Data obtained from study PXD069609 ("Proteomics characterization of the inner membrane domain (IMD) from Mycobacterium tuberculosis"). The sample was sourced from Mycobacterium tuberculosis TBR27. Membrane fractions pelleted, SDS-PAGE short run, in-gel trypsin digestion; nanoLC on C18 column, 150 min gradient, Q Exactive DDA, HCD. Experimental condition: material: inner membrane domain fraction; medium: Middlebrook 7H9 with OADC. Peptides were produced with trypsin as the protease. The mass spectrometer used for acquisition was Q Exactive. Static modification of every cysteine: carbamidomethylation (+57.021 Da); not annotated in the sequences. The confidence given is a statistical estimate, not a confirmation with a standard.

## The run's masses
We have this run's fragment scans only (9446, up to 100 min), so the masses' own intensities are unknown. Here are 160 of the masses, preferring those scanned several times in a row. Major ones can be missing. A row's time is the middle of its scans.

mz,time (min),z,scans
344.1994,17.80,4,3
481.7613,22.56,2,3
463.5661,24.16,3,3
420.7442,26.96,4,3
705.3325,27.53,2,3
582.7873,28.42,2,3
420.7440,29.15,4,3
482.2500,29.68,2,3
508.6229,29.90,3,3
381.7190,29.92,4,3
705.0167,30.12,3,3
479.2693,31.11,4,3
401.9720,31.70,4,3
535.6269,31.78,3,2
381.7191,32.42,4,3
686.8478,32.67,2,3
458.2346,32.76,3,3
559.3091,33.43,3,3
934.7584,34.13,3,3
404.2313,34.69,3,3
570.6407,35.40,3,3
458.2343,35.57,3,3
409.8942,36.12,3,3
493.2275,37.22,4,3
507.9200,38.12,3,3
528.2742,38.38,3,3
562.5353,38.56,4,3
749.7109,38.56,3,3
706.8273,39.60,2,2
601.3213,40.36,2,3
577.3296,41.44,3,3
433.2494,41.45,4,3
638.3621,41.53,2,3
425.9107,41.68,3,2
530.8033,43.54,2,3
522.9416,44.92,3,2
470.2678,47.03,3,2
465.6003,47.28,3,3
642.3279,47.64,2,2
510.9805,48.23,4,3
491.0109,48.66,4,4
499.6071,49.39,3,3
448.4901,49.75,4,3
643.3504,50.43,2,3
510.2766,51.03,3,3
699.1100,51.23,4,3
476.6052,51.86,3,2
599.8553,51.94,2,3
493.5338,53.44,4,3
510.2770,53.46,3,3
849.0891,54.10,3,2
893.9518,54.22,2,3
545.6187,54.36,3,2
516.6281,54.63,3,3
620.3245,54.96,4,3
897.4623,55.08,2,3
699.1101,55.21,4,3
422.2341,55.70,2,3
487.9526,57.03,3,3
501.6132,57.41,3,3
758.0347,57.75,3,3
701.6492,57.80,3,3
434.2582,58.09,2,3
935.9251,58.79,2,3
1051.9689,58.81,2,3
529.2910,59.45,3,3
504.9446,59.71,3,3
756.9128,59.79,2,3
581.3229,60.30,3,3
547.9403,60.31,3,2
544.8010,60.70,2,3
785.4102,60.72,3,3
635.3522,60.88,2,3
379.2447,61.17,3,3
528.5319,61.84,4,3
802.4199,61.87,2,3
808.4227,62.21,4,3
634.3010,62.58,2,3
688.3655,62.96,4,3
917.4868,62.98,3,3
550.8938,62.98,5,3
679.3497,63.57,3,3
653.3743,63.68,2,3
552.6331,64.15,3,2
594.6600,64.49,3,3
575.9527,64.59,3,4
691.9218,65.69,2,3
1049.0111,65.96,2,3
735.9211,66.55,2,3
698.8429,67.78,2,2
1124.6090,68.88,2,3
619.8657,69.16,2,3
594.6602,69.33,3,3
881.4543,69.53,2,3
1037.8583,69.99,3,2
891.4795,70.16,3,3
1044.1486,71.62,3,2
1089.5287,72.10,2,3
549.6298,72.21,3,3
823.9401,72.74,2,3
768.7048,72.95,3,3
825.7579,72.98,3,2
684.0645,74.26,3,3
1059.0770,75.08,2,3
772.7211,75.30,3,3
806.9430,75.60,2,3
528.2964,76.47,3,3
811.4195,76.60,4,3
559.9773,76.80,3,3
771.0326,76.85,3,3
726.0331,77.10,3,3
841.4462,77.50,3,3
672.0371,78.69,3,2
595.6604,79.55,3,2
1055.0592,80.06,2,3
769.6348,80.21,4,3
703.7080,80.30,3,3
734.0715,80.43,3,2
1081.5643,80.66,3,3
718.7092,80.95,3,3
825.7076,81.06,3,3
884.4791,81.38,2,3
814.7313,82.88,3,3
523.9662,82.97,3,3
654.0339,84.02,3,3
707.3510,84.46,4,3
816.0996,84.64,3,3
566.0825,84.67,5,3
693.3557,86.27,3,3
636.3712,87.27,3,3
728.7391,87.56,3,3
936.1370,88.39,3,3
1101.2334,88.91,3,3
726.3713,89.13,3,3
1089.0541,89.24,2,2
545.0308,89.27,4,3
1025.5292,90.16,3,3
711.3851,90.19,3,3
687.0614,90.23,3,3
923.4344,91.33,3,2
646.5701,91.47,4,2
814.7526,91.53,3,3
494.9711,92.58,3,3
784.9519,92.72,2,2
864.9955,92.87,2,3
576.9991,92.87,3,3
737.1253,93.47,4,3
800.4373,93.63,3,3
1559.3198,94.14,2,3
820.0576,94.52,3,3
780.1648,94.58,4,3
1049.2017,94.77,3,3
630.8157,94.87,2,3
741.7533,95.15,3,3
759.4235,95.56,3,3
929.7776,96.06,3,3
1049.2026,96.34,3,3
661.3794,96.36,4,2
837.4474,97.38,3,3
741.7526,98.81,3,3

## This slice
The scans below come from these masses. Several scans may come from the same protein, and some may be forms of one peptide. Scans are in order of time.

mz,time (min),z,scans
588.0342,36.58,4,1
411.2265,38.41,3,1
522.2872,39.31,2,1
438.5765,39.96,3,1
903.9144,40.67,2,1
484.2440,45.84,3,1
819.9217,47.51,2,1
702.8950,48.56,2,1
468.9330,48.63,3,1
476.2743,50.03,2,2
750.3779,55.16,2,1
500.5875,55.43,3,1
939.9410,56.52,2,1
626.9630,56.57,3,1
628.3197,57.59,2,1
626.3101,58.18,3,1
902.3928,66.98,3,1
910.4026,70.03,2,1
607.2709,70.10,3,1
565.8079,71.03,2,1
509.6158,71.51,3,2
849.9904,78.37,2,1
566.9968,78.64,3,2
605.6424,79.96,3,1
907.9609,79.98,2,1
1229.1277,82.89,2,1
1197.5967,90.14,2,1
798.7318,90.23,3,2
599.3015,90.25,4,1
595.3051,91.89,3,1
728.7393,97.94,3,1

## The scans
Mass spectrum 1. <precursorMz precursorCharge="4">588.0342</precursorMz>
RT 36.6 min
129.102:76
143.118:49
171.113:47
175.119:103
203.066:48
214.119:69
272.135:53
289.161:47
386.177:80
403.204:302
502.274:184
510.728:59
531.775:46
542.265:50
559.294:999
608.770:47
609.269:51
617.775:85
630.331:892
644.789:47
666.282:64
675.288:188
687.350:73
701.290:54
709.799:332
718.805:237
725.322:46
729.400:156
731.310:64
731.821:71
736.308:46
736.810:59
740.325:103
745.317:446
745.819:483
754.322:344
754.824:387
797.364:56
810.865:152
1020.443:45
Suggested sequence: SDGQTVHASHVDDSALVAGVNNR [confident, 99%]
Protein: Bifunctional protein GlmU (glmU, P9WMN3)
Annotation: {"175.119": "y1", "289.161": "y2", "403.204": "y3", "502.274": "y4", "559.294": "y5", "630.331": "y6", "729.400": "y7", "203.066": "b2", "725.322": "b7", "1020.443": "b10", "510.728": "b10^2", "617.775": "b12^2", "675.288": "b13^2", "718.805": "b14^2", "754.322": "b15^2", "810.865": "b16^2", "272.135": "y2-NH3", "386.177": "y3-NH3", "608.770": "b12-H2O^2", "666.282": "b13-H2O^2", "709.799": "b14-H2O^2", "745.317": "b15-H2O^2", "143.118": "VA-CO internal", "171.113": "VA internal", "214.119": "VN internal", "609.269": "b12-H2O^2 isotope", "745.819": "b15-H2O^2 isotope", "754.824": "b15^2 isotope"}

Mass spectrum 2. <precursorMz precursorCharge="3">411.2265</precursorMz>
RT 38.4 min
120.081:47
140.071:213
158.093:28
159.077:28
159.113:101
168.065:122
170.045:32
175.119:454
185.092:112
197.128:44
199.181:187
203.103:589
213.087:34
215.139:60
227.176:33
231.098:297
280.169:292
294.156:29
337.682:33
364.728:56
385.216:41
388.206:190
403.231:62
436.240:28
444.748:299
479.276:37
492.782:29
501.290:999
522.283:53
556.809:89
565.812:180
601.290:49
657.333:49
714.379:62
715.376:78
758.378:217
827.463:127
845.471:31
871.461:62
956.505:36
Suggested sequence: TELITDRIDR [confident, 99%]
Protein: Baeyer-Villiger monooxygenase (hapE_4, A0A045JB41)
Annotation: {"175.119": "y1", "403.231": "y3", "280.169": "y4^2", "337.682": "y5^2", "388.206": "y6^2", "444.748": "y7^2", "501.290": "y8^2", "565.812": "y9^2", "231.098": "b2", "158.093": "y1-NH3", "385.216": "y3-H2O", "657.333": "y5-NH3", "758.378": "y6-NH3", "871.461": "y7-NH3", "436.240": "y7-NH3^2", "556.809": "y9-H2O^2", "213.087": "b2-H2O", "203.103": "a2", "197.128": "IT-H2O internal", "199.181": "LI-CO internal", "215.139": "IT internal", "227.176": "LI internal"}

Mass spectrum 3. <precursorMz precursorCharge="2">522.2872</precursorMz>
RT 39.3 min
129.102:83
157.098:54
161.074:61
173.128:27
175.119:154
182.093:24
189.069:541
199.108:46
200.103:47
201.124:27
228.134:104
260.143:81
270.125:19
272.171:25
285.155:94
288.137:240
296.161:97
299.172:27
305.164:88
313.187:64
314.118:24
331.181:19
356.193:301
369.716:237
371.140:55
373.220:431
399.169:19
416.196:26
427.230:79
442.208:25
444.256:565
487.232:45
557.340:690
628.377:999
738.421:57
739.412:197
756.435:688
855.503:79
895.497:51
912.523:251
Suggested sequence: MGVQALAPTR [confident, 99%]
Protein: Baeyer-Villiger monooxygenase (hapE_4, A0A045JB41)
Annotation: {"175.119": "y1", "373.220": "y3", "444.256": "y4", "557.340": "y5", "628.377": "y6", "756.435": "y7", "855.503": "y8", "912.523": "y9", "189.069": "b2", "288.137": "b3", "416.196": "b4", "487.232": "b5", "356.193": "y3-NH3", "427.230": "y4-NH3", "738.421": "y7-H2O", "739.412": "y7-NH3", "369.716": "y7-H2O^2", "895.497": "y9-NH3", "270.125": "b3-H2O", "399.169": "b4-NH3", "161.074": "a2", "260.143": "a3", "129.102": "GV-CO internal", "157.098": "GV internal", "199.108": "PT internal", "200.103": "QA internal", "228.134": "VQ internal", "285.155": "GVQ internal", "299.172": "VQA internal", "313.187": "QAL internal"}

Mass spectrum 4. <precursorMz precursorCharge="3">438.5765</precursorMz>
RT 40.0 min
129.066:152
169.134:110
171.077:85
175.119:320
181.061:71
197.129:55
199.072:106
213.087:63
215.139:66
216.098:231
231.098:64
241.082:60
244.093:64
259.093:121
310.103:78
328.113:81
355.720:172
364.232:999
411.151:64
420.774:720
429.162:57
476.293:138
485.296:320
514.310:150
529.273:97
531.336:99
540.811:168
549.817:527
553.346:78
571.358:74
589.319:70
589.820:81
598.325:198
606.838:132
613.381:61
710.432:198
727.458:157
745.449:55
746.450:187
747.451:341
Suggested sequence: TNEELPVSLRR [confident, 99%]
Protein: Baeyer-Villiger monooxygenase (hapE_4, A0A045JB41)
Annotation: {"175.119": "y1", "531.336": "y4", "727.458": "y6", "364.232": "y6^2", "420.774": "y7^2", "485.296": "y8^2", "549.817": "y9^2", "606.838": "y10^2", "216.098": "b2", "514.310": "y4-NH3", "613.381": "y5-NH3", "710.432": "y6-NH3", "355.720": "y6-NH3^2", "476.293": "y8-H2O^2", "540.811": "y9-H2O^2", "598.325": "y10-NH3^2", "199.072": "b2-NH3", "328.113": "b3-NH3", "169.134": "PV-CO internal", "197.129": "PV internal", "231.098": "EE-CO internal", "241.082": "EE-H2O internal", "244.093": "NE internal", "259.093": "EE internal", "553.346": "PVSLR internal"}

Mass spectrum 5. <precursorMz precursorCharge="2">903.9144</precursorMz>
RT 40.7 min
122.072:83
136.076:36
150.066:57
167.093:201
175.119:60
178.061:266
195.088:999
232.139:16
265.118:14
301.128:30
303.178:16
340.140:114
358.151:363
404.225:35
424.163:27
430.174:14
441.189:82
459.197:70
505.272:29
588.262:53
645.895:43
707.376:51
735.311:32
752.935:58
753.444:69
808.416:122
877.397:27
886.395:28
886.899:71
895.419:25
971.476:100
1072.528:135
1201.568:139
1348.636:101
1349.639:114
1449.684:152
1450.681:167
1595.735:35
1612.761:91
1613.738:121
Suggested sequence: GHYTFETYTTTTTGAR [confident, 99%]
Protein: Trans-acting enoyl reductase (Rv2953, P9WGV5)
Annotation: {"175.119": "y1", "303.178": "y3", "404.225": "y4", "505.272": "y5", "707.376": "y7", "808.416": "y8", "971.476": "y9", "1072.528": "y10", "1201.568": "y11", "1348.636": "y12", "1449.684": "y13", "1612.761": "y14", "195.088": "b2", "358.151": "b3", "459.197": "b4", "735.311": "b6", "1595.735": "y14-NH3", "340.140": "b3-H2O", "441.189": "b4-H2O", "588.262": "b5-H2O", "167.093": "a2", "265.118": "YT internal", "301.128": "HY internal", "136.076": "imm(Y)", "1349.639": "y12 isotope", "1450.681": "y13 isotope"}

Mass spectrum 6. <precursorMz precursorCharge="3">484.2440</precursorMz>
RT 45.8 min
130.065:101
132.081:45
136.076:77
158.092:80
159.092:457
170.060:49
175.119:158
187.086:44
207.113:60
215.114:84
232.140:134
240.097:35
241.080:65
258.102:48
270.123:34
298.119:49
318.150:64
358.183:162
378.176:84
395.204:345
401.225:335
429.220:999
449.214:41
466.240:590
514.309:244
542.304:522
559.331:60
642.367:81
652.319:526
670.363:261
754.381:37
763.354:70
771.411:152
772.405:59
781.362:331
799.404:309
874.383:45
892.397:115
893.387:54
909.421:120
Suggested sequence: RSNALQEWAYGR [confident, 99%]
Protein: Trans-acting enoyl reductase (Rv2953, P9WGV5)
Annotation: {"175.119": "y1", "232.140": "y2", "395.204": "y3", "466.240": "y4", "652.319": "y5", "781.362": "y6", "909.421": "y7", "358.183": "b3", "429.220": "b4", "215.114": "b4^2", "542.304": "b5", "670.363": "b6", "799.404": "b7", "158.092": "y1-NH3", "378.176": "y3-NH3", "449.214": "y4-NH3", "318.150": "y5-NH3^2", "763.354": "y6-H2O", "892.397": "y7-NH3", "401.225": "a4", "514.309": "a5", "642.367": "a6", "771.411": "a7", "136.076": "imm(Y)", "159.092": "imm(W)", "772.405": "a7 isotope", "893.387": "y7-NH3 isotope"}

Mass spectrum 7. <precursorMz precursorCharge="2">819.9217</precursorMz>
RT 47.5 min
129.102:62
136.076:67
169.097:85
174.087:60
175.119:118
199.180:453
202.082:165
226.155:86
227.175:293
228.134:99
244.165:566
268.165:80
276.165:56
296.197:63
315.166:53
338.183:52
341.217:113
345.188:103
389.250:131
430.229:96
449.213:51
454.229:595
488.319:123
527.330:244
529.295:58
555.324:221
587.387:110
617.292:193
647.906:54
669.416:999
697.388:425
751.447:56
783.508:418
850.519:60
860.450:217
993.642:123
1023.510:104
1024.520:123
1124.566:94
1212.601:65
Suggested sequence: ILNSSTYYPAVADPK [confident, 99%]
Protein: Baeyer-Villiger monooxygenase (hapE_4, A0A045JB41)
Annotation: {"244.165": "y2", "430.229": "y4", "529.295": "y5", "697.388": "y7", "860.450": "y8", "1023.510": "y9", "1124.566": "y10", "227.175": "b2", "341.217": "b3", "129.102": "y1-H2O", "226.155": "y2-H2O", "199.180": "a2", "268.165": "PAV internal", "315.166": "LNS internal", "454.229": "PAVAD internal", "136.076": "imm(Y)", "1024.520": "y9 isotope"}

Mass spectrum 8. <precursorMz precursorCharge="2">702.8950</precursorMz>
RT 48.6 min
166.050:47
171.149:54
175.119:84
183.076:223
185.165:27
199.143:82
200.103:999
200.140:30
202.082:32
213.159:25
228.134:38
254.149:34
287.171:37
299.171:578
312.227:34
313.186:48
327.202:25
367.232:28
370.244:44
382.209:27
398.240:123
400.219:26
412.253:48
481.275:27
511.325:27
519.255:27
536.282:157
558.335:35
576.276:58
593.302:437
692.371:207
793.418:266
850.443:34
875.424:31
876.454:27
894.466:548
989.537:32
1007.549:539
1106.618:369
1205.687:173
Suggested sequence: AQVVLTTVGPYTR [confident, 99%]
Protein: Trans-acting enoyl reductase (Rv2953, P9WGV5)
Annotation: {"175.119": "y1", "536.282": "y4", "593.302": "y5", "692.371": "y6", "793.418": "y7", "894.466": "y8", "1007.549": "y9", "1106.618": "y10", "1205.687": "y11", "200.103": "b2", "299.171": "b3", "398.240": "b4", "511.325": "b5", "519.255": "y4-NH3", "576.276": "y5-NH3", "876.454": "y8-H2O", "989.537": "y9-H2O", "183.076": "b2-NH3", "370.244": "a4", "171.149": "VV-CO internal", "185.165": "VL-CO internal", "199.143": "VV internal", "200.140": "QV-CO internal", "213.159": "VL internal", "228.134": "QV internal", "254.149": "VGP internal", "312.227": "VVL internal", "327.202": "QVV internal"}

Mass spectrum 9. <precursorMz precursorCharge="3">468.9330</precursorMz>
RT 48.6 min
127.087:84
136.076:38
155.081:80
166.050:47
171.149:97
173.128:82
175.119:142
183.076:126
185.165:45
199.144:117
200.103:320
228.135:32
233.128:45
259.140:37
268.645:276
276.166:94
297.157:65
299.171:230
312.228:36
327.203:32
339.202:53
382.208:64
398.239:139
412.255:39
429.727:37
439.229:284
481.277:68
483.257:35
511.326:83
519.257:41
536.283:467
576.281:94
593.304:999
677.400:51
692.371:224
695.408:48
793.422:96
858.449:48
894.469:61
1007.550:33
Same neutral mass as scan 8, in a different charge state and at about the same time. Recurring here: that scan's b5, y1, y4, y5, y6, y7, y8 and y9.
Suggested sequence: AQVVLTTVGPYTR [confident, 99%]
Protein: Trans-acting enoyl reductase (Rv2953, P9WGV5)
Annotation: {"175.119": "y1", "276.166": "y2", "439.229": "y3", "536.283": "y4", "268.645": "y4^2", "593.304": "y5", "297.157": "y5^2", "692.371": "y6", "793.422": "y7", "894.469": "y8", "1007.550": "y9", "200.103": "b2", "299.171": "b3", "398.239": "b4", "511.326": "b5", "259.140": "y2-NH3", "519.257": "y4-NH3", "576.281": "y5-NH3", "183.076": "b2-NH3", "695.408": "b7-H2O", "127.087": "GP-CO internal", "155.081": "GP internal", "171.149": "VV-CO internal", "199.144": "VV internal", "228.135": "QV internal", "312.228": "VVL internal", "327.203": "QVV internal", "136.076": "imm(Y)"}

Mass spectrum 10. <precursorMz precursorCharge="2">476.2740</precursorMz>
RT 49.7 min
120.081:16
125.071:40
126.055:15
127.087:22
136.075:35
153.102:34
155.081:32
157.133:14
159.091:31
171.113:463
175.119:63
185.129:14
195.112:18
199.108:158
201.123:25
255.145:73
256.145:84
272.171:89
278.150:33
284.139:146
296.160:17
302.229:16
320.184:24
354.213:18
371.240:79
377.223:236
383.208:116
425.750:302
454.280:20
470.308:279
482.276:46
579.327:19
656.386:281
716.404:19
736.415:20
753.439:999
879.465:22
Suggested sequence: TPPWVVPR [confident, 99%]
Protein: Baeyer-Villiger monooxygenase (hapE_4, A0A045JB41)
Annotation: {"175.119": "y1", "272.171": "y2", "371.240": "y3", "470.308": "y4", "656.386": "y5", "753.439": "y6", "377.223": "y6^2", "425.750": "y7^2", "199.108": "b2", "296.160": "b3", "255.145": "y2-NH3", "354.213": "y3-NH3", "320.184": "y5-NH3^2", "736.415": "y6-NH3", "278.150": "b3-H2O", "171.113": "a2", "195.112": "PP internal", "256.145": "PW-CO internal", "284.139": "PW internal", "383.208": "PWV internal", "482.276": "PWVV internal", "579.327": "PPWVV internal", "159.091": "imm(W)"}

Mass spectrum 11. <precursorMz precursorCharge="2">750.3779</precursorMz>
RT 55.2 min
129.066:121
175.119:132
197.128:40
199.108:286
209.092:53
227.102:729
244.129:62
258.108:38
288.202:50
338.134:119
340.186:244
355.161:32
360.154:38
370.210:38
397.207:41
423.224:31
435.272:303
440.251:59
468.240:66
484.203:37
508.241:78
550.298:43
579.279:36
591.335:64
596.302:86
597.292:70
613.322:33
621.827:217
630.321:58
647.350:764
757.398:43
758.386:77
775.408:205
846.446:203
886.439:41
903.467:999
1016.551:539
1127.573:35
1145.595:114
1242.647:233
Suggested sequence: GAEPELGAQPDFLR [confident, 99%]
Protein: Trans-acting enoyl reductase (Rv2953, P9WGV5)
Annotation: {"175.119": "y1", "288.202": "y2", "435.272": "y3", "550.298": "y4", "647.350": "y5", "775.408": "y6", "846.446": "y7", "903.467": "y8", "1016.551": "y9", "1145.595": "y10", "1242.647": "y11", "621.827": "y11^2", "129.066": "b2", "258.108": "b3", "355.161": "b4", "484.203": "b5", "597.292": "b6", "630.321": "y5-NH3", "757.398": "y6-H2O", "758.386": "y6-NH3", "886.439": "y8-NH3", "1127.573": "y10-H2O", "579.279": "b6-H2O", "199.108": "EP-CO internal", "209.092": "EP-H2O internal", "227.102": "EP internal", "340.186": "PEL internal", "360.154": "PDF internal", "370.210": "LGAQ internal", "397.207": "PELG internal", "468.240": "PELGA internal", "596.302": "PELGAQ internal"}

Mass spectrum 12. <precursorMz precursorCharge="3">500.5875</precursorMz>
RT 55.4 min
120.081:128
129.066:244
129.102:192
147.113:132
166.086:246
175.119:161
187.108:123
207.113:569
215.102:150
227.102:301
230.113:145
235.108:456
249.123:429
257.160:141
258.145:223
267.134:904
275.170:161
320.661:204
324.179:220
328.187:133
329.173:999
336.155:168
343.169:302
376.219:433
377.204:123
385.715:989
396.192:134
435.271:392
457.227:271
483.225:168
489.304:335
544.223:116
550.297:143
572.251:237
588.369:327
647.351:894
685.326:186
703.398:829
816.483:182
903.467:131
The same neutral mass as scan 11, at another charge and at about the same time. Shared peaks include scan 11's b2, y1, y3, y4, y5 and y8.
Suggested sequence: GAEPELGAQPDFLR [fairly confident, 90%]
Protein: Trans-acting enoyl reductase (Rv2953, P9WGV5)
Annotation: {"175.119": "y1", "435.271": "y3", "550.297": "y4", "647.351": "y5", "324.179": "y5^2", "903.467": "y8", "129.066": "b2", "230.113": "a3", "120.081": "imm(F)"}

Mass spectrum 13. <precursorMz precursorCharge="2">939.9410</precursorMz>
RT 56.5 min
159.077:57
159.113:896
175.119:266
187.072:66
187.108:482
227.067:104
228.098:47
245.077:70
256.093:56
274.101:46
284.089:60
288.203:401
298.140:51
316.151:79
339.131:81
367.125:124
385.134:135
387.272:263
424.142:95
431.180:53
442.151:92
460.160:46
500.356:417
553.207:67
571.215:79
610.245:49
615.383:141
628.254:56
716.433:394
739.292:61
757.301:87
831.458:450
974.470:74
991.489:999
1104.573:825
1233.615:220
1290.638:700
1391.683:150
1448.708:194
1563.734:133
Suggested sequence: SVEDGTGELCDTDLVLR [confident, 99%]
Protein: Trans-acting enoyl reductase (Rv2953, P9WGV5)
Annotation: {"175.119": "y1", "288.203": "y2", "387.272": "y3", "500.356": "y4", "615.383": "y5", "716.433": "y6", "831.458": "y7", "991.489": "y8", "1104.573": "y9", "1233.615": "y10", "1290.638": "y11", "1391.683": "y12", "1448.708": "y13", "1563.734": "y14", "187.108": "b2", "316.151": "b3", "431.180": "b4", "974.470": "y8-NH3", "298.140": "b3-H2O", "628.254": "b7-H2O", "757.301": "b8-H2O", "159.113": "a2", "159.077": "GT internal", "187.072": "GE internal", "227.067": "ED-H2O internal", "245.077": "ED internal", "256.093": "DGT-H2O internal", "274.101": "DGT internal"}

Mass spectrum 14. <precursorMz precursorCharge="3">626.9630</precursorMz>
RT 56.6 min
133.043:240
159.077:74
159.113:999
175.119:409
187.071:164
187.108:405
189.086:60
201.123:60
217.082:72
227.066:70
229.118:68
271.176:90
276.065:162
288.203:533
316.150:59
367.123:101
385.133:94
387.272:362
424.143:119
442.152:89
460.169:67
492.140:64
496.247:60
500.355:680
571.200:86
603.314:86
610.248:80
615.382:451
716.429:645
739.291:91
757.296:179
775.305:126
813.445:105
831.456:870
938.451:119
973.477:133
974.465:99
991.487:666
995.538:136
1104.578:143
Same neutral mass as scan 13, at another charge and at about the same time. Recurring here: that scan's y2, y3, y4, y5, y6, y7, y8 and y9.
Suggested sequence: SVEDGTGELCDTDLVLR [confident, 99%]
Protein: Trans-acting enoyl reductase (Rv2953, P9WGV5)
Annotation: {"175.119": "y1", "288.203": "y2", "387.272": "y3", "500.355": "y4", "615.382": "y5", "716.429": "y6", "831.456": "y7", "991.487": "y8", "496.247": "y8^2", "1104.578": "y9", "187.108": "b2", "316.150": "b3", "775.305": "b8", "271.176": "y2-NH3", "813.445": "y7-H2O", "973.477": "y8-H2O", "974.465": "y8-NH3", "757.296": "b8-H2O", "159.113": "a2", "159.077": "GT internal", "187.071": "GE internal", "189.086": "DT-CO internal", "201.123": "VE-CO internal", "217.082": "DT internal", "229.118": "VE internal", "276.065": "CD internal", "492.140": "CDTD internal", "133.043": "imm(C(cam))"}

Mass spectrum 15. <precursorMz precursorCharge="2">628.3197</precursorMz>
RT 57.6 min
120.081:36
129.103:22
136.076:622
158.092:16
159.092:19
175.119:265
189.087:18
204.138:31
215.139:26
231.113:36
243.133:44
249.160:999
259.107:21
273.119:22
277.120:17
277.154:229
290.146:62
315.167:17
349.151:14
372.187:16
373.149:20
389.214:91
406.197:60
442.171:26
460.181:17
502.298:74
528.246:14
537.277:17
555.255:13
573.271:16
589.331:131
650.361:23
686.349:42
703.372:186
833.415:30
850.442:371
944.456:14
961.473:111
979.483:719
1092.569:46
Suggested sequence: YIEFNSLVDR [confident, 99%]
Protein: Baeyer-Villiger monooxygenase (hapE_4, A0A045JB41)
Annotation: {"175.119": "y1", "290.146": "y2", "389.214": "y3", "502.298": "y4", "589.331": "y5", "703.372": "y6", "850.442": "y7", "979.483": "y8", "1092.569": "y9", "277.154": "b2", "406.197": "b3", "158.092": "y1-NH3", "273.119": "y2-NH3", "372.187": "y3-NH3", "686.349": "y6-NH3", "833.415": "y7-NH3", "961.473": "y8-H2O", "249.160": "a2", "215.139": "IE-CO internal", "243.133": "IE internal", "259.107": "EF-H2O internal", "277.120": "EF internal", "315.167": "NSL internal", "349.151": "FNS internal", "120.081": "imm(F)", "136.076": "imm(Y)"}

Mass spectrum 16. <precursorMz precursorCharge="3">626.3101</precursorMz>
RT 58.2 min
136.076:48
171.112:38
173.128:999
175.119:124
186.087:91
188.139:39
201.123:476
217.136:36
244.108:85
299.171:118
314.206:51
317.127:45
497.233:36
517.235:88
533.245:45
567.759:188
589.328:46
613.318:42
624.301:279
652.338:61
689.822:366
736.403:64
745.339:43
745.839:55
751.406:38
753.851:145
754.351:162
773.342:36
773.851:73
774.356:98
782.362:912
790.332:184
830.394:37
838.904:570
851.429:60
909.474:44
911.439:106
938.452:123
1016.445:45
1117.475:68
Suggested sequence: SLLGQMLTSRPCPTCR [confident, 99%]
Protein: Chaperone protein DnaJ 2 (dnaJ2, P9WNV7)
Annotation: {"175.119": "y1", "533.245": "y4", "790.332": "y6", "517.235": "y8^2", "567.759": "y9^2", "624.301": "y10^2", "689.822": "y11^2", "753.851": "y12^2", "782.362": "y13^2", "838.904": "y14^2", "201.123": "b2", "314.206": "b3", "1016.445": "y8-NH3", "1117.475": "y9-NH3", "745.339": "y12-NH3^2", "773.851": "y13-NH3^2", "830.394": "y14-NH3^2", "173.128": "a2", "171.112": "LG internal", "186.087": "GQ internal", "299.171": "LGQ internal", "317.127": "GQM internal", "745.839": "y12-NH3^2 isotope", "754.351": "y12^2 isotope", "774.356": "y13-NH3^2 isotope"}

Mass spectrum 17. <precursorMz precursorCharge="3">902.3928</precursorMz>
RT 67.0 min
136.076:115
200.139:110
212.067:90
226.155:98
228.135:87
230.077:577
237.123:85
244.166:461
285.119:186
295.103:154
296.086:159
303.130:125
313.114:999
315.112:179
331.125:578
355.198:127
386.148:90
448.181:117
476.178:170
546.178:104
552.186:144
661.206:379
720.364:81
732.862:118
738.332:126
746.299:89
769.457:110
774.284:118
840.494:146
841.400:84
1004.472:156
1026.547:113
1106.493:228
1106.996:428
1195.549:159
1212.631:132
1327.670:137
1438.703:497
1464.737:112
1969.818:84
Suggested sequence: DNTYPGCACDIPSHLYSFSFEPK [fairly confident, 90%]
Protein: Baeyer-Villiger monooxygenase (hapE_4, A0A045JB41)
Annotation: {"244.166": "y2", "1004.472": "y8", "1438.703": "y12", "1106.493": "y19^2", "230.077": "b2", "331.125": "b3", "226.155": "y2-H2O", "355.198": "y3-H2O", "212.067": "b2-H2O", "313.114": "b3-H2O", "476.178": "b4-H2O", "303.130": "a3", "315.112": "PGC internal", "386.148": "PGCA internal", "546.178": "PGCAC internal", "661.206": "PGCACD internal", "136.076": "imm(Y)", "1106.996": "y19^2 isotope"}

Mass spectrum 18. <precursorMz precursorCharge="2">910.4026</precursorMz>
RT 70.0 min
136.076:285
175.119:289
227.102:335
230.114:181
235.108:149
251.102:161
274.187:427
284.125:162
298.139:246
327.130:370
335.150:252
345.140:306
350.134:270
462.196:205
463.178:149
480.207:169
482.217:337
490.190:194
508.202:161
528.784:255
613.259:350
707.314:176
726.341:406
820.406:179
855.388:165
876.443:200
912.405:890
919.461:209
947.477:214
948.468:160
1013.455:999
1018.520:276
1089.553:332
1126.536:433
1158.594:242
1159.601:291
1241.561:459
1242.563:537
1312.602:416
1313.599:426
Suggested sequence: AGTDYADLTGELMFCR [confident, 99%]
Protein: Trans-acting enoyl reductase (Rv2953, P9WGV5)
Annotation: {"175.119": "y1", "335.150": "y2", "482.217": "y3", "613.259": "y4", "726.341": "y5", "855.388": "y6", "912.405": "y7", "1013.455": "y8", "1126.536": "y9", "1241.561": "y10", "1312.602": "y11", "230.114": "b3", "345.140": "b4", "508.202": "b5", "327.130": "b4-H2O", "490.190": "b5-H2O", "480.207": "a5", "235.108": "YA internal", "350.134": "DYA internal", "136.076": "imm(Y)", "1242.563": "y10 isotope", "1313.599": "y11 isotope"}
Apparently also in the isolation window: THGAGPADLVGPEPEAAPLEQMGLGWK (3+), giving b8 707.314, b9 820.406, b10 919.461, y8 948.468, y10 1158.594

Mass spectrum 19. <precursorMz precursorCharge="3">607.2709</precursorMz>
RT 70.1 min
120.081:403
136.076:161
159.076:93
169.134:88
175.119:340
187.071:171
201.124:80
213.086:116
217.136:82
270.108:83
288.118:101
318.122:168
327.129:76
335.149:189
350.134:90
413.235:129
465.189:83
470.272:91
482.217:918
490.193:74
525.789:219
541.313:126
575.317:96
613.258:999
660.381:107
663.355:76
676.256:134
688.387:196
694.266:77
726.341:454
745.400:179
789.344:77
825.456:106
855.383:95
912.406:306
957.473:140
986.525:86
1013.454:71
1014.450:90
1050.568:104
Same neutral mass as scan 18, at another charge and at about the same time. The peaks in common include that scan's y1, y2, y3, y4, y5, y6, y7 and y8.
Suggested sequence: AGTDYADLTGELMFCR [confident, 99%]
Protein: Trans-acting enoyl reductase (Rv2953, P9WGV5)
Annotation: {"175.119": "y1", "335.149": "y2", "482.217": "y3", "613.258": "y4", "726.341": "y5", "855.383": "y6", "912.406": "y7", "1013.454": "y8", "694.266": "b7", "318.122": "y2-NH3", "465.189": "y3-NH3", "327.129": "b4-H2O", "490.193": "b5-H2O", "676.256": "b7-H2O", "789.344": "b8-H2O", "159.076": "GT internal", "187.071": "AD internal", "270.108": "TGE-H2O internal", "288.118": "TGE internal", "350.134": "DYA internal", "120.081": "imm(F)", "136.076": "imm(Y)", "1014.450": "y8 isotope"}

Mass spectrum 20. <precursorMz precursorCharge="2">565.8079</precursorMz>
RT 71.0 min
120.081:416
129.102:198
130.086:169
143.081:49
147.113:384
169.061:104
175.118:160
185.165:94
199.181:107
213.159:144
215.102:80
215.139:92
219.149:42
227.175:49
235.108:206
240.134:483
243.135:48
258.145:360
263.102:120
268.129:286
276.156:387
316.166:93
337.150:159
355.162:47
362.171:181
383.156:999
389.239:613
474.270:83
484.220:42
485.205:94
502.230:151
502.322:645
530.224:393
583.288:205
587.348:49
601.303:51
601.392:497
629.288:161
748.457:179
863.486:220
Suggested sequence: [Gln->pyro-Glu]-QGVDFVILEK [confident, 99%]
Protein: Baeyer-Villiger monooxygenase (hapE_4, A0A045JB41)
Annotation: {"147.113": "y1", "276.156": "y2", "389.239": "y3", "502.322": "y4", "601.392": "y5", "748.457": "y6", "863.486": "y7", "169.061": "b2", "268.129": "b3", "383.156": "b4", "530.224": "b5", "629.288": "b6", "129.102": "y1-H2O", "130.086": "y1-NH3", "258.145": "y2-H2O", "240.134": "a3", "355.162": "a4", "502.230": "a5", "601.303": "a6", "185.165": "VI-CO internal", "199.181": "IL-CO internal", "213.159": "VI internal", "215.102": "VD internal", "215.139": "LE-CO internal", "227.175": "IL internal", "235.108": "DF-CO internal", "243.135": "LE internal", "263.102": "DF internal", "362.171": "VDF internal", "120.081": "imm(F)"}

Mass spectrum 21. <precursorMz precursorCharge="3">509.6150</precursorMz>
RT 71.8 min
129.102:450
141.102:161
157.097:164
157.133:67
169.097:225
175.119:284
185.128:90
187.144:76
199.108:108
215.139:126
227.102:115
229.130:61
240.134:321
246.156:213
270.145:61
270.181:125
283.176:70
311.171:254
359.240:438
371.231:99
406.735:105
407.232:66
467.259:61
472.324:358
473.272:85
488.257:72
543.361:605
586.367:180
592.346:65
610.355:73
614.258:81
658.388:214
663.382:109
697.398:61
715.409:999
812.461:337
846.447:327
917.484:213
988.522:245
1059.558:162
Suggested sequence: GVLTPAAAMGDALLAR [confident, 99%]
Protein: Trans-acting enoyl reductase (Rv2953, P9WGV5)
Annotation: {"175.119": "y1", "246.156": "y2", "359.240": "y3", "472.324": "y4", "543.361": "y5", "658.388": "y6", "715.409": "y7", "846.447": "y8", "917.484": "y9", "988.522": "y10", "1059.558": "y11", "157.097": "b2", "270.181": "b3", "371.231": "b4", "610.355": "b7", "229.130": "y2-NH3", "697.398": "y7-H2O", "592.346": "b7-H2O", "663.382": "b8-H2O", "129.102": "a2", "141.102": "PA-CO internal", "157.133": "AL-CO internal", "169.097": "PA internal", "185.128": "AL internal", "187.144": "LT-CO internal", "199.108": "TP internal", "215.139": "LT internal", "240.134": "PAA internal", "270.145": "TPA internal", "311.171": "PAAA internal"}

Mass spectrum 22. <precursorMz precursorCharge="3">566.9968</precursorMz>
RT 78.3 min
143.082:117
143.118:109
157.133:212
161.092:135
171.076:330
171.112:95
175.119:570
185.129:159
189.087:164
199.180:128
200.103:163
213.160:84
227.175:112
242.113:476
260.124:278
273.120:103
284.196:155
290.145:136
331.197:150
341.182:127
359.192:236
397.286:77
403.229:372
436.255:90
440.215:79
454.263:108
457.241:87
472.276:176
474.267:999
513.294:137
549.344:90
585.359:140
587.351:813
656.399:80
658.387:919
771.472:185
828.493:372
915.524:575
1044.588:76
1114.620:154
Suggested sequence: STAVLLAQSGLALALDR [confident, 99%]
Protein: Trans-acting enoyl reductase (Rv2953, P9WGV5)
Annotation: {"175.119": "y1", "290.145": "y2", "403.229": "y3", "474.267": "y4", "587.351": "y5", "658.387": "y6", "771.472": "y7", "828.493": "y8", "915.524": "y9", "1114.620": "y11", "189.087": "b2", "260.124": "b3", "359.192": "b4", "472.276": "b5", "585.359": "b6", "656.399": "b7", "273.120": "y2-NH3", "457.241": "y4-NH3", "513.294": "y10-H2O^2", "171.076": "b2-H2O", "242.113": "b3-H2O", "341.182": "b4-H2O", "454.263": "b5-H2O", "161.092": "a2", "331.197": "a4", "143.118": "AV-CO internal", "157.133": "LA-CO internal", "171.112": "AV internal", "185.129": "LA internal", "199.180": "LL-CO internal", "200.103": "AQ internal", "213.160": "VL internal", "227.175": "LL internal", "284.196": "AVL internal", "397.286": "AVLL internal"}

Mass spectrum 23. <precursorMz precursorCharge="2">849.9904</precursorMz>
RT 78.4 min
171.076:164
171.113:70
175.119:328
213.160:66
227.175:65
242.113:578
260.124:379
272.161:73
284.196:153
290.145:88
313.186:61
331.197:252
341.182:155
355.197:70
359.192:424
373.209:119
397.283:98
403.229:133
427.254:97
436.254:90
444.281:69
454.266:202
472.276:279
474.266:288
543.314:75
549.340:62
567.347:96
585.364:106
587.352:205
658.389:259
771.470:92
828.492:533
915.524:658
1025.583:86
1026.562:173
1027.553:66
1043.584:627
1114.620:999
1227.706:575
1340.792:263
Same neutral mass as scan 22, at another charge and at about the same time. The peaks in common include that scan's y3, y4, y5, y6, y7, y8, y9 and y11.
Suggested sequence: STAVLLAQSGLALALDR [confident, 99%]
Protein: Trans-acting enoyl reductase (Rv2953, P9WGV5)
Annotation: {"175.119": "y1", "290.145": "y2", "403.229": "y3", "474.266": "y4", "587.352": "y5", "658.389": "y6", "771.470": "y7", "828.492": "y8", "915.524": "y9", "1043.584": "y10", "1114.620": "y11", "1227.706": "y12", "1340.792": "y13", "260.124": "b3", "359.192": "b4", "472.276": "b5", "585.364": "b6", "1026.562": "y10-NH3", "171.076": "b2-H2O", "242.113": "b3-H2O", "341.182": "b4-H2O", "454.266": "b5-H2O", "567.347": "b6-H2O", "331.197": "a4", "444.281": "a5", "171.113": "AV internal", "213.160": "VL internal", "227.175": "LL internal", "272.161": "TAV internal", "284.196": "AVL internal", "313.186": "LAQ internal", "397.283": "AVLL internal", "1027.553": "y10-NH3 isotope"}

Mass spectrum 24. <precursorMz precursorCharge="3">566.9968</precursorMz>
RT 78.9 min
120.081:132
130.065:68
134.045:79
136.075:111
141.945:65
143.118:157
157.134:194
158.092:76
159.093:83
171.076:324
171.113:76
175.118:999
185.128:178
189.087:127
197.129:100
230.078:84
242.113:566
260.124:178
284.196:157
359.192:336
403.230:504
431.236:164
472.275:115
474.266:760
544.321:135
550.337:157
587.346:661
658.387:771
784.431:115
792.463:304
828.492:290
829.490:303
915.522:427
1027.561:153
Same precursor as scan 22. The peaks in common include that scan's b5, y1, y3, y4, y5, y6, y8 and y9.
Suggested sequence: STAVLLAQSGLALALDR [confident, 99%]
Protein: Trans-acting enoyl reductase (Rv2953, P9WGV5)
Annotation: {"175.118": "y1", "403.230": "y3", "474.266": "y4", "587.346": "y5", "658.387": "y6", "828.492": "y8", "915.522": "y9", "189.087": "b2", "260.124": "b3", "359.192": "b4", "472.275": "b5", "158.092": "y1-NH3", "171.076": "b2-H2O", "242.113": "b3-H2O", "143.118": "AV-CO internal", "157.134": "LA-CO internal", "171.113": "AV internal", "185.128": "LA internal", "284.196": "AVL internal", "829.490": "y8 isotope"}

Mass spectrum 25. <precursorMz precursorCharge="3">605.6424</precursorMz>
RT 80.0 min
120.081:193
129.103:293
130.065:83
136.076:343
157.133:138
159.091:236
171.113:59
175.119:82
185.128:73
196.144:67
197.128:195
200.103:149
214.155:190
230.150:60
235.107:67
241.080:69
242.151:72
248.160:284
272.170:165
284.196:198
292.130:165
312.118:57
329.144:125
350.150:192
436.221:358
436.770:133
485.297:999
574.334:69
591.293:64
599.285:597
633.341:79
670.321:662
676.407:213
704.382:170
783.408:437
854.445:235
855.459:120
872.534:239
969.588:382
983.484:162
Suggested sequence: LGIYWAQEALAYGMTK [confident, 99%]
Protein: Baeyer-Villiger monooxygenase (hapE_4, A0A045JB41)
Annotation: {"248.160": "y2", "436.221": "y4", "599.285": "y5", "670.321": "y6", "783.408": "y7", "854.445": "y8", "983.484": "y9", "171.113": "b2", "284.196": "b3", "633.341": "b5", "704.382": "b6", "129.103": "y1-H2O", "230.150": "y2-H2O", "157.133": "AL-CO internal", "185.128": "AL internal", "200.103": "AQ internal", "235.107": "AY internal", "292.130": "AYG internal", "329.144": "AQE internal", "350.150": "YW internal", "136.076": "imm(Y)", "159.091": "imm(W)", "855.459": "y8 isotope"}

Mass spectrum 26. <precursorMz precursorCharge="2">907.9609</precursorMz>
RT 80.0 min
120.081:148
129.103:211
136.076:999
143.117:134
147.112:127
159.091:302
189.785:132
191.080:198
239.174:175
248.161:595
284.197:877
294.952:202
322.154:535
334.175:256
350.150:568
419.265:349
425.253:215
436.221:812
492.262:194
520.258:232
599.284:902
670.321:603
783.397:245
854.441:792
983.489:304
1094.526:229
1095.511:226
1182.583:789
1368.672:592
Same neutral mass as scan 25, in a different charge state and at about the same time. Shared peaks include scan 25's b3, y2, y4, y5, y6, y7, y8 and y9.
Suggested sequence: LGIYWAQEALAYGMTK [confident, 99%]
Protein: Baeyer-Villiger monooxygenase (hapE_4, A0A045JB41)
Annotation: {"147.112": "y1", "248.161": "y2", "436.221": "y4", "599.284": "y5", "670.321": "y6", "783.397": "y7", "854.441": "y8", "983.489": "y9", "1182.583": "y11", "1368.672": "y12", "284.197": "b3", "129.103": "y1-H2O", "1094.526": "y10-NH3", "143.117": "a2", "322.154": "YW-CO internal", "334.175": "GIY internal", "350.150": "YW internal", "520.258": "GIYW internal", "136.076": "imm(Y)", "159.091": "imm(W)", "1095.511": "y10-NH3 isotope"}

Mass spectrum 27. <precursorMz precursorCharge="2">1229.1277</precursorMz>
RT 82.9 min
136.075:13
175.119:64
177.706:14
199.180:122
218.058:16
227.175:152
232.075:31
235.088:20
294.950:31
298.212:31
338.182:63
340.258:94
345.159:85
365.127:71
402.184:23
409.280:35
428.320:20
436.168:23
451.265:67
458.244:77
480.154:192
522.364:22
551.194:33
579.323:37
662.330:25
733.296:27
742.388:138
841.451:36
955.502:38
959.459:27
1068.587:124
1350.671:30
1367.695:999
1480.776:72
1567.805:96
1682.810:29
Suggested sequence: IILACGFDSIPSDLNVYQLYR [confident, 99%]
Protein: Trans-acting enoyl reductase (Rv2953, P9WGV5)
Annotation: {"175.119": "y1", "338.182": "y2", "451.265": "y3", "579.323": "y4", "742.388": "y5", "841.451": "y6", "955.502": "y7", "1068.587": "y8", "1367.695": "y11", "1480.776": "y12", "1567.805": "y13", "227.175": "b2", "340.258": "b3", "1350.671": "y11-NH3", "959.459": "b9-H2O", "199.180": "a2", "218.058": "CG internal", "232.075": "AC internal", "298.212": "ILA internal", "345.159": "LAC internal", "365.127": "CGF internal", "402.184": "LACG internal", "436.168": "ACGF internal", "458.244": "ILAC internal", "480.154": "CGFD internal", "136.075": "imm(Y)"}

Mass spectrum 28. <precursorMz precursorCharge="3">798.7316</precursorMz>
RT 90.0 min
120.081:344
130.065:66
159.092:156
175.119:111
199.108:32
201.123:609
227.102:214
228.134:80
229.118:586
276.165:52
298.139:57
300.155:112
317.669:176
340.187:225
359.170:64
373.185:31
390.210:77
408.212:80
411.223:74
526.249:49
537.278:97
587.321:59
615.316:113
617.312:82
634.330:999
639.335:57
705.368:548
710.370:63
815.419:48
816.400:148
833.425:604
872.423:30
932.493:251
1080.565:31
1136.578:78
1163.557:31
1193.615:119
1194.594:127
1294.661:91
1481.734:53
Suggested sequence: DLAPELAGFWTGGFVQAPFNTR [confident, 99%]
Protein: Trans-acting enoyl reductase (Rv2953, P9WGV5)
Annotation: {"175.119": "y1", "276.165": "y2", "390.210": "y3", "537.278": "y4", "634.330": "y5", "317.669": "y5^2", "705.368": "y6", "833.425": "y7", "932.493": "y8", "1136.578": "y10", "1193.615": "y11", "1294.661": "y12", "229.118": "b2", "300.155": "b3", "526.249": "b5", "639.335": "b6", "710.370": "b7", "373.185": "y3-NH3", "815.419": "y7-H2O", "816.400": "y7-NH3", "408.212": "y7-H2O^2", "201.123": "a2", "199.108": "PE-CO internal", "227.102": "PE internal", "228.134": "VQ internal", "298.139": "APE internal", "340.187": "PEL internal", "359.170": "PFN internal", "411.223": "LAPE internal", "615.316": "PELAGF internal", "120.081": "imm(F)", "159.092": "imm(W)"}

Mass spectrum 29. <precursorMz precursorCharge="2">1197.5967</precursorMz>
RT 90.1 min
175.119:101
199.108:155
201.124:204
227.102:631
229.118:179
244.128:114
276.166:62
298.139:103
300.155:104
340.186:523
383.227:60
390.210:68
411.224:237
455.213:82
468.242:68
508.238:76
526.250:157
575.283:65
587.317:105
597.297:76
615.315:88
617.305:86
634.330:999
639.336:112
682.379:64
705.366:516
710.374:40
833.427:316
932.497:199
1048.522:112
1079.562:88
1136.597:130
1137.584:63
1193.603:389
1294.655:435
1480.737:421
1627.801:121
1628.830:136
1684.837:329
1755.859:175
Same neutral mass as scan 28, in a different charge state and at about the same time. Shared peaks include scan 28's y2, y3, y5, y6, y7, y8, y11 and y12.
Suggested sequence: DLAPELAGFWTGGFVQAPFNTR [confident, 99%]
Protein: Trans-acting enoyl reductase (Rv2953, P9WGV5)
Annotation: {"175.119": "y1", "276.166": "y2", "390.210": "y3", "634.330": "y5", "705.366": "y6", "833.427": "y7", "932.497": "y8", "1079.562": "y9", "1193.603": "y11", "1294.655": "y12", "1480.737": "y13", "1627.801": "y14", "1684.837": "y15", "1755.859": "y16", "229.118": "b2", "300.155": "b3", "526.250": "b5", "639.336": "b6", "710.374": "b7", "617.305": "y5-NH3", "508.238": "b5-H2O", "201.124": "a2", "682.379": "a7", "199.108": "PE-CO internal", "227.102": "PE internal", "298.139": "APE internal", "340.186": "PEL internal", "411.224": "LAPE internal", "468.242": "PELAG internal", "615.315": "PELAGF internal", "1628.830": "y14 isotope"}

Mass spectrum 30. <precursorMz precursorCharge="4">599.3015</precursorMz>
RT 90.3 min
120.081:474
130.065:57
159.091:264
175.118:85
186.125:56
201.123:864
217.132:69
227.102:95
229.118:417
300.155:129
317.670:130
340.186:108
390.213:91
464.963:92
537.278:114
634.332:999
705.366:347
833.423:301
The same neutral mass as scan 29, in a different charge state and at about the same time. The peaks in common include scan 29's b2, b3, y1, y3, y5, y6 and y7.
Suggested sequence: DLAPELAGFWTGGFVQAPFNTR [fairly confident, 90%]
Protein: Trans-acting enoyl reductase (Rv2953, P9WGV5)
Annotation: {"175.118": "y1", "390.213": "y3", "537.278": "y4", "634.332": "y5", "317.670": "y5^2", "705.366": "y6", "833.423": "y7", "229.118": "b2", "300.155": "b3", "201.123": "a2", "227.102": "PE internal", "340.186": "PEL internal", "120.081": "imm(F)", "159.091": "imm(W)"}

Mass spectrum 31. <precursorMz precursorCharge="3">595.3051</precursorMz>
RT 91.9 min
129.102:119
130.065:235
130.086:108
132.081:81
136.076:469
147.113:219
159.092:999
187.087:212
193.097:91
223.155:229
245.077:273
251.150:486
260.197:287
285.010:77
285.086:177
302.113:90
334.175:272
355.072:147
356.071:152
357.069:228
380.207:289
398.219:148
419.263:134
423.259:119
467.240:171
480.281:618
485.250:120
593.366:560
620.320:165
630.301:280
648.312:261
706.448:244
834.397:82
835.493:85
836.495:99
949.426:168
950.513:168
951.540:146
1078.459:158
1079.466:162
Suggested sequence: HLFSYWDEILGYLK [confident, 99%]
Protein: Baeyer-Villiger monooxygenase (hapE_4, A0A045JB41)
Annotation: {"147.113": "y1", "260.197": "y2", "423.259": "y3", "480.281": "y4", "593.366": "y5", "706.448": "y6", "835.493": "y7", "950.513": "y8", "251.150": "b2", "398.219": "b3", "485.250": "b4", "648.312": "b5", "834.397": "b6", "949.426": "b7", "1078.459": "b8", "129.102": "y1-H2O", "130.086": "y1-NH3", "380.207": "b3-H2O", "467.240": "b4-H2O", "630.301": "b5-H2O", "223.155": "a2", "620.320": "a5", "245.077": "DE internal", "302.113": "WD internal", "334.175": "LGY internal", "136.076": "imm(Y)", "159.092": "imm(W)", "1079.466": "b8 isotope"}

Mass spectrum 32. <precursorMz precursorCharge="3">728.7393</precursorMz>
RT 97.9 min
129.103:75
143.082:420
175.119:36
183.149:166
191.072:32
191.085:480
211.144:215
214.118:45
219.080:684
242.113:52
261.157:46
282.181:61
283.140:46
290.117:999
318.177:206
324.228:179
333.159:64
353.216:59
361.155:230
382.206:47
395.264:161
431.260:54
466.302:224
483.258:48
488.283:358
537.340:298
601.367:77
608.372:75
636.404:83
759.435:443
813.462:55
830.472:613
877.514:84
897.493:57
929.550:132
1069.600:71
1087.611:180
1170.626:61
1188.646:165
Suggested sequence: SMAAPILAAAVTGTVAGTIGLGNK [confident, 99%]
Protein: Trans-acting enoyl reductase (Rv2953, P9WGV5)
Annotation: {"261.157": "y2", "318.177": "y3", "431.260": "y4", "488.283": "y5", "601.367": "y6", "759.435": "y8", "830.472": "y9", "929.550": "y10", "1087.611": "y12", "1188.646": "y13", "219.080": "b2", "290.117": "b3", "361.155": "b4", "897.493": "b10", "129.103": "y1-H2O", "1069.600": "y12-H2O", "191.085": "a2", "333.159": "a4", "143.082": "AA internal", "183.149": "PI-CO internal", "211.144": "PI internal", "214.118": "AAA internal", "282.181": "API internal", "324.228": "PIL internal", "353.216": "AAPI internal", "395.264": "APIL internal", "466.302": "PILAA internal", "537.340": "PILAAA internal"}

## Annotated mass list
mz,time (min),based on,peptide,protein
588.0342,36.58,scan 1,SDGQTVHASHVDDSALVAGVNNR,glmU
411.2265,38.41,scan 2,TELITDRIDR,Baeyer-Villiger monooxygenase (A0A045JB41)
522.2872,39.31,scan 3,MGVQALAPTR,Baeyer-Villiger monooxygenase (A0A045JB41)
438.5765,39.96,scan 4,TNEELPVSLRR,Baeyer-Villiger monooxygenase (A0A045JB41)
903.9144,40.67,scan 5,GHYTFETYTTTTTGAR,Rv2953
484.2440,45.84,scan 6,RSNALQEWAYGR,Rv2953
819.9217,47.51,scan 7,ILNSSTYYPAVADPK,Baeyer-Villiger monooxygenase (A0A045JB41)
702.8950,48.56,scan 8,AQVVLTTVGPYTR,Rv2953
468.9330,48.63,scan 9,AQVVLTTVGPYTR,Rv2953
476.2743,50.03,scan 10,TPPWVVPR,Baeyer-Villiger monooxygenase (A0A045JB41)
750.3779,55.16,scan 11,GAEPELGAQPDFLR,Rv2953
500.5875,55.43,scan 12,GAEPELGAQPDFLR,Rv2953
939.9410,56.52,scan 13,SVEDGTGELCDTDLVLR,Rv2953
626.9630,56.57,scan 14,SVEDGTGELCDTDLVLR,Rv2953
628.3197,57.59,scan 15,YIEFNSLVDR,Baeyer-Villiger monooxygenase (A0A045JB41)
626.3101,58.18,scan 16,SLLGQMLTSRPCPTCR,dnaJ2
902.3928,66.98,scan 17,DNTYPGCACDIPSHLYSFSFEPK,Baeyer-Villiger monooxygenase (A0A045JB41)
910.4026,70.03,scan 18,AGTDYADLTGELMFCR,Rv2953
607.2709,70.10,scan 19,AGTDYADLTGELMFCR,Rv2953
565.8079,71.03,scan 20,[Gln->pyro-Glu]-QGVDFVILEK,Baeyer-Villiger monooxygenase (A0A045JB41)
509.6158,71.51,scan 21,GVLTPAAAMGDALLAR,Rv2953
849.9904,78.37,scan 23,STAVLLAQSGLALALDR,Rv2953
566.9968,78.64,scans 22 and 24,STAVLLAQSGLALALDR,Rv2953
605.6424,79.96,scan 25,LGIYWAQEALAYGMTK,Baeyer-Villiger monooxygenase (A0A045JB41)
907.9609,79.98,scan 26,LGIYWAQEALAYGMTK,Baeyer-Villiger monooxygenase (A0A045JB41)
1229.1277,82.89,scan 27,IILACGFDSIPSDLNVYQLYR,Rv2953
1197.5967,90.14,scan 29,DLAPELAGFWTGGFVQAPFNTR,Rv2953
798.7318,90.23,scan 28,DLAPELAGFWTGGFVQAPFNTR,Rv2953
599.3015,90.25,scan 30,DLAPELAGFWTGGFVQAPFNTR,Rv2953
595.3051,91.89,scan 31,HLFSYWDEILGYLK,Baeyer-Villiger monooxygenase (A0A045JB41)
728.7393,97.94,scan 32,SMAAPILAAAVTGTVAGTIGLGNK,Rv2953

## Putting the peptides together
- Scans 2, 3, 4, 7, 10, 15, 17, 20, 25, 26 and 31: 10 peptides of Baeyer-Villiger monooxygenase (hapE_4, A0A045JB41). These scans cover residues 44-53, 63-85, 90-103, 114-123, 219-237, 251-266, 306-330 and 437-446 of its 524 residues.
- Scans 5, 6, 8, 9, 11, 12, 13, 14, 18, 19, 21, 22, 23, 24, 27, 28, 29, 30 and 32: 11 peptides of Trans-acting enoyl reductase (Rv2953, P9WGV5). These scans cover residues 80-92, 104-119, 136-156, 158-174, 217-230, 235-256, 260-271, 284-307, 336-351, 365-381 and 389-404 of its 418 residues.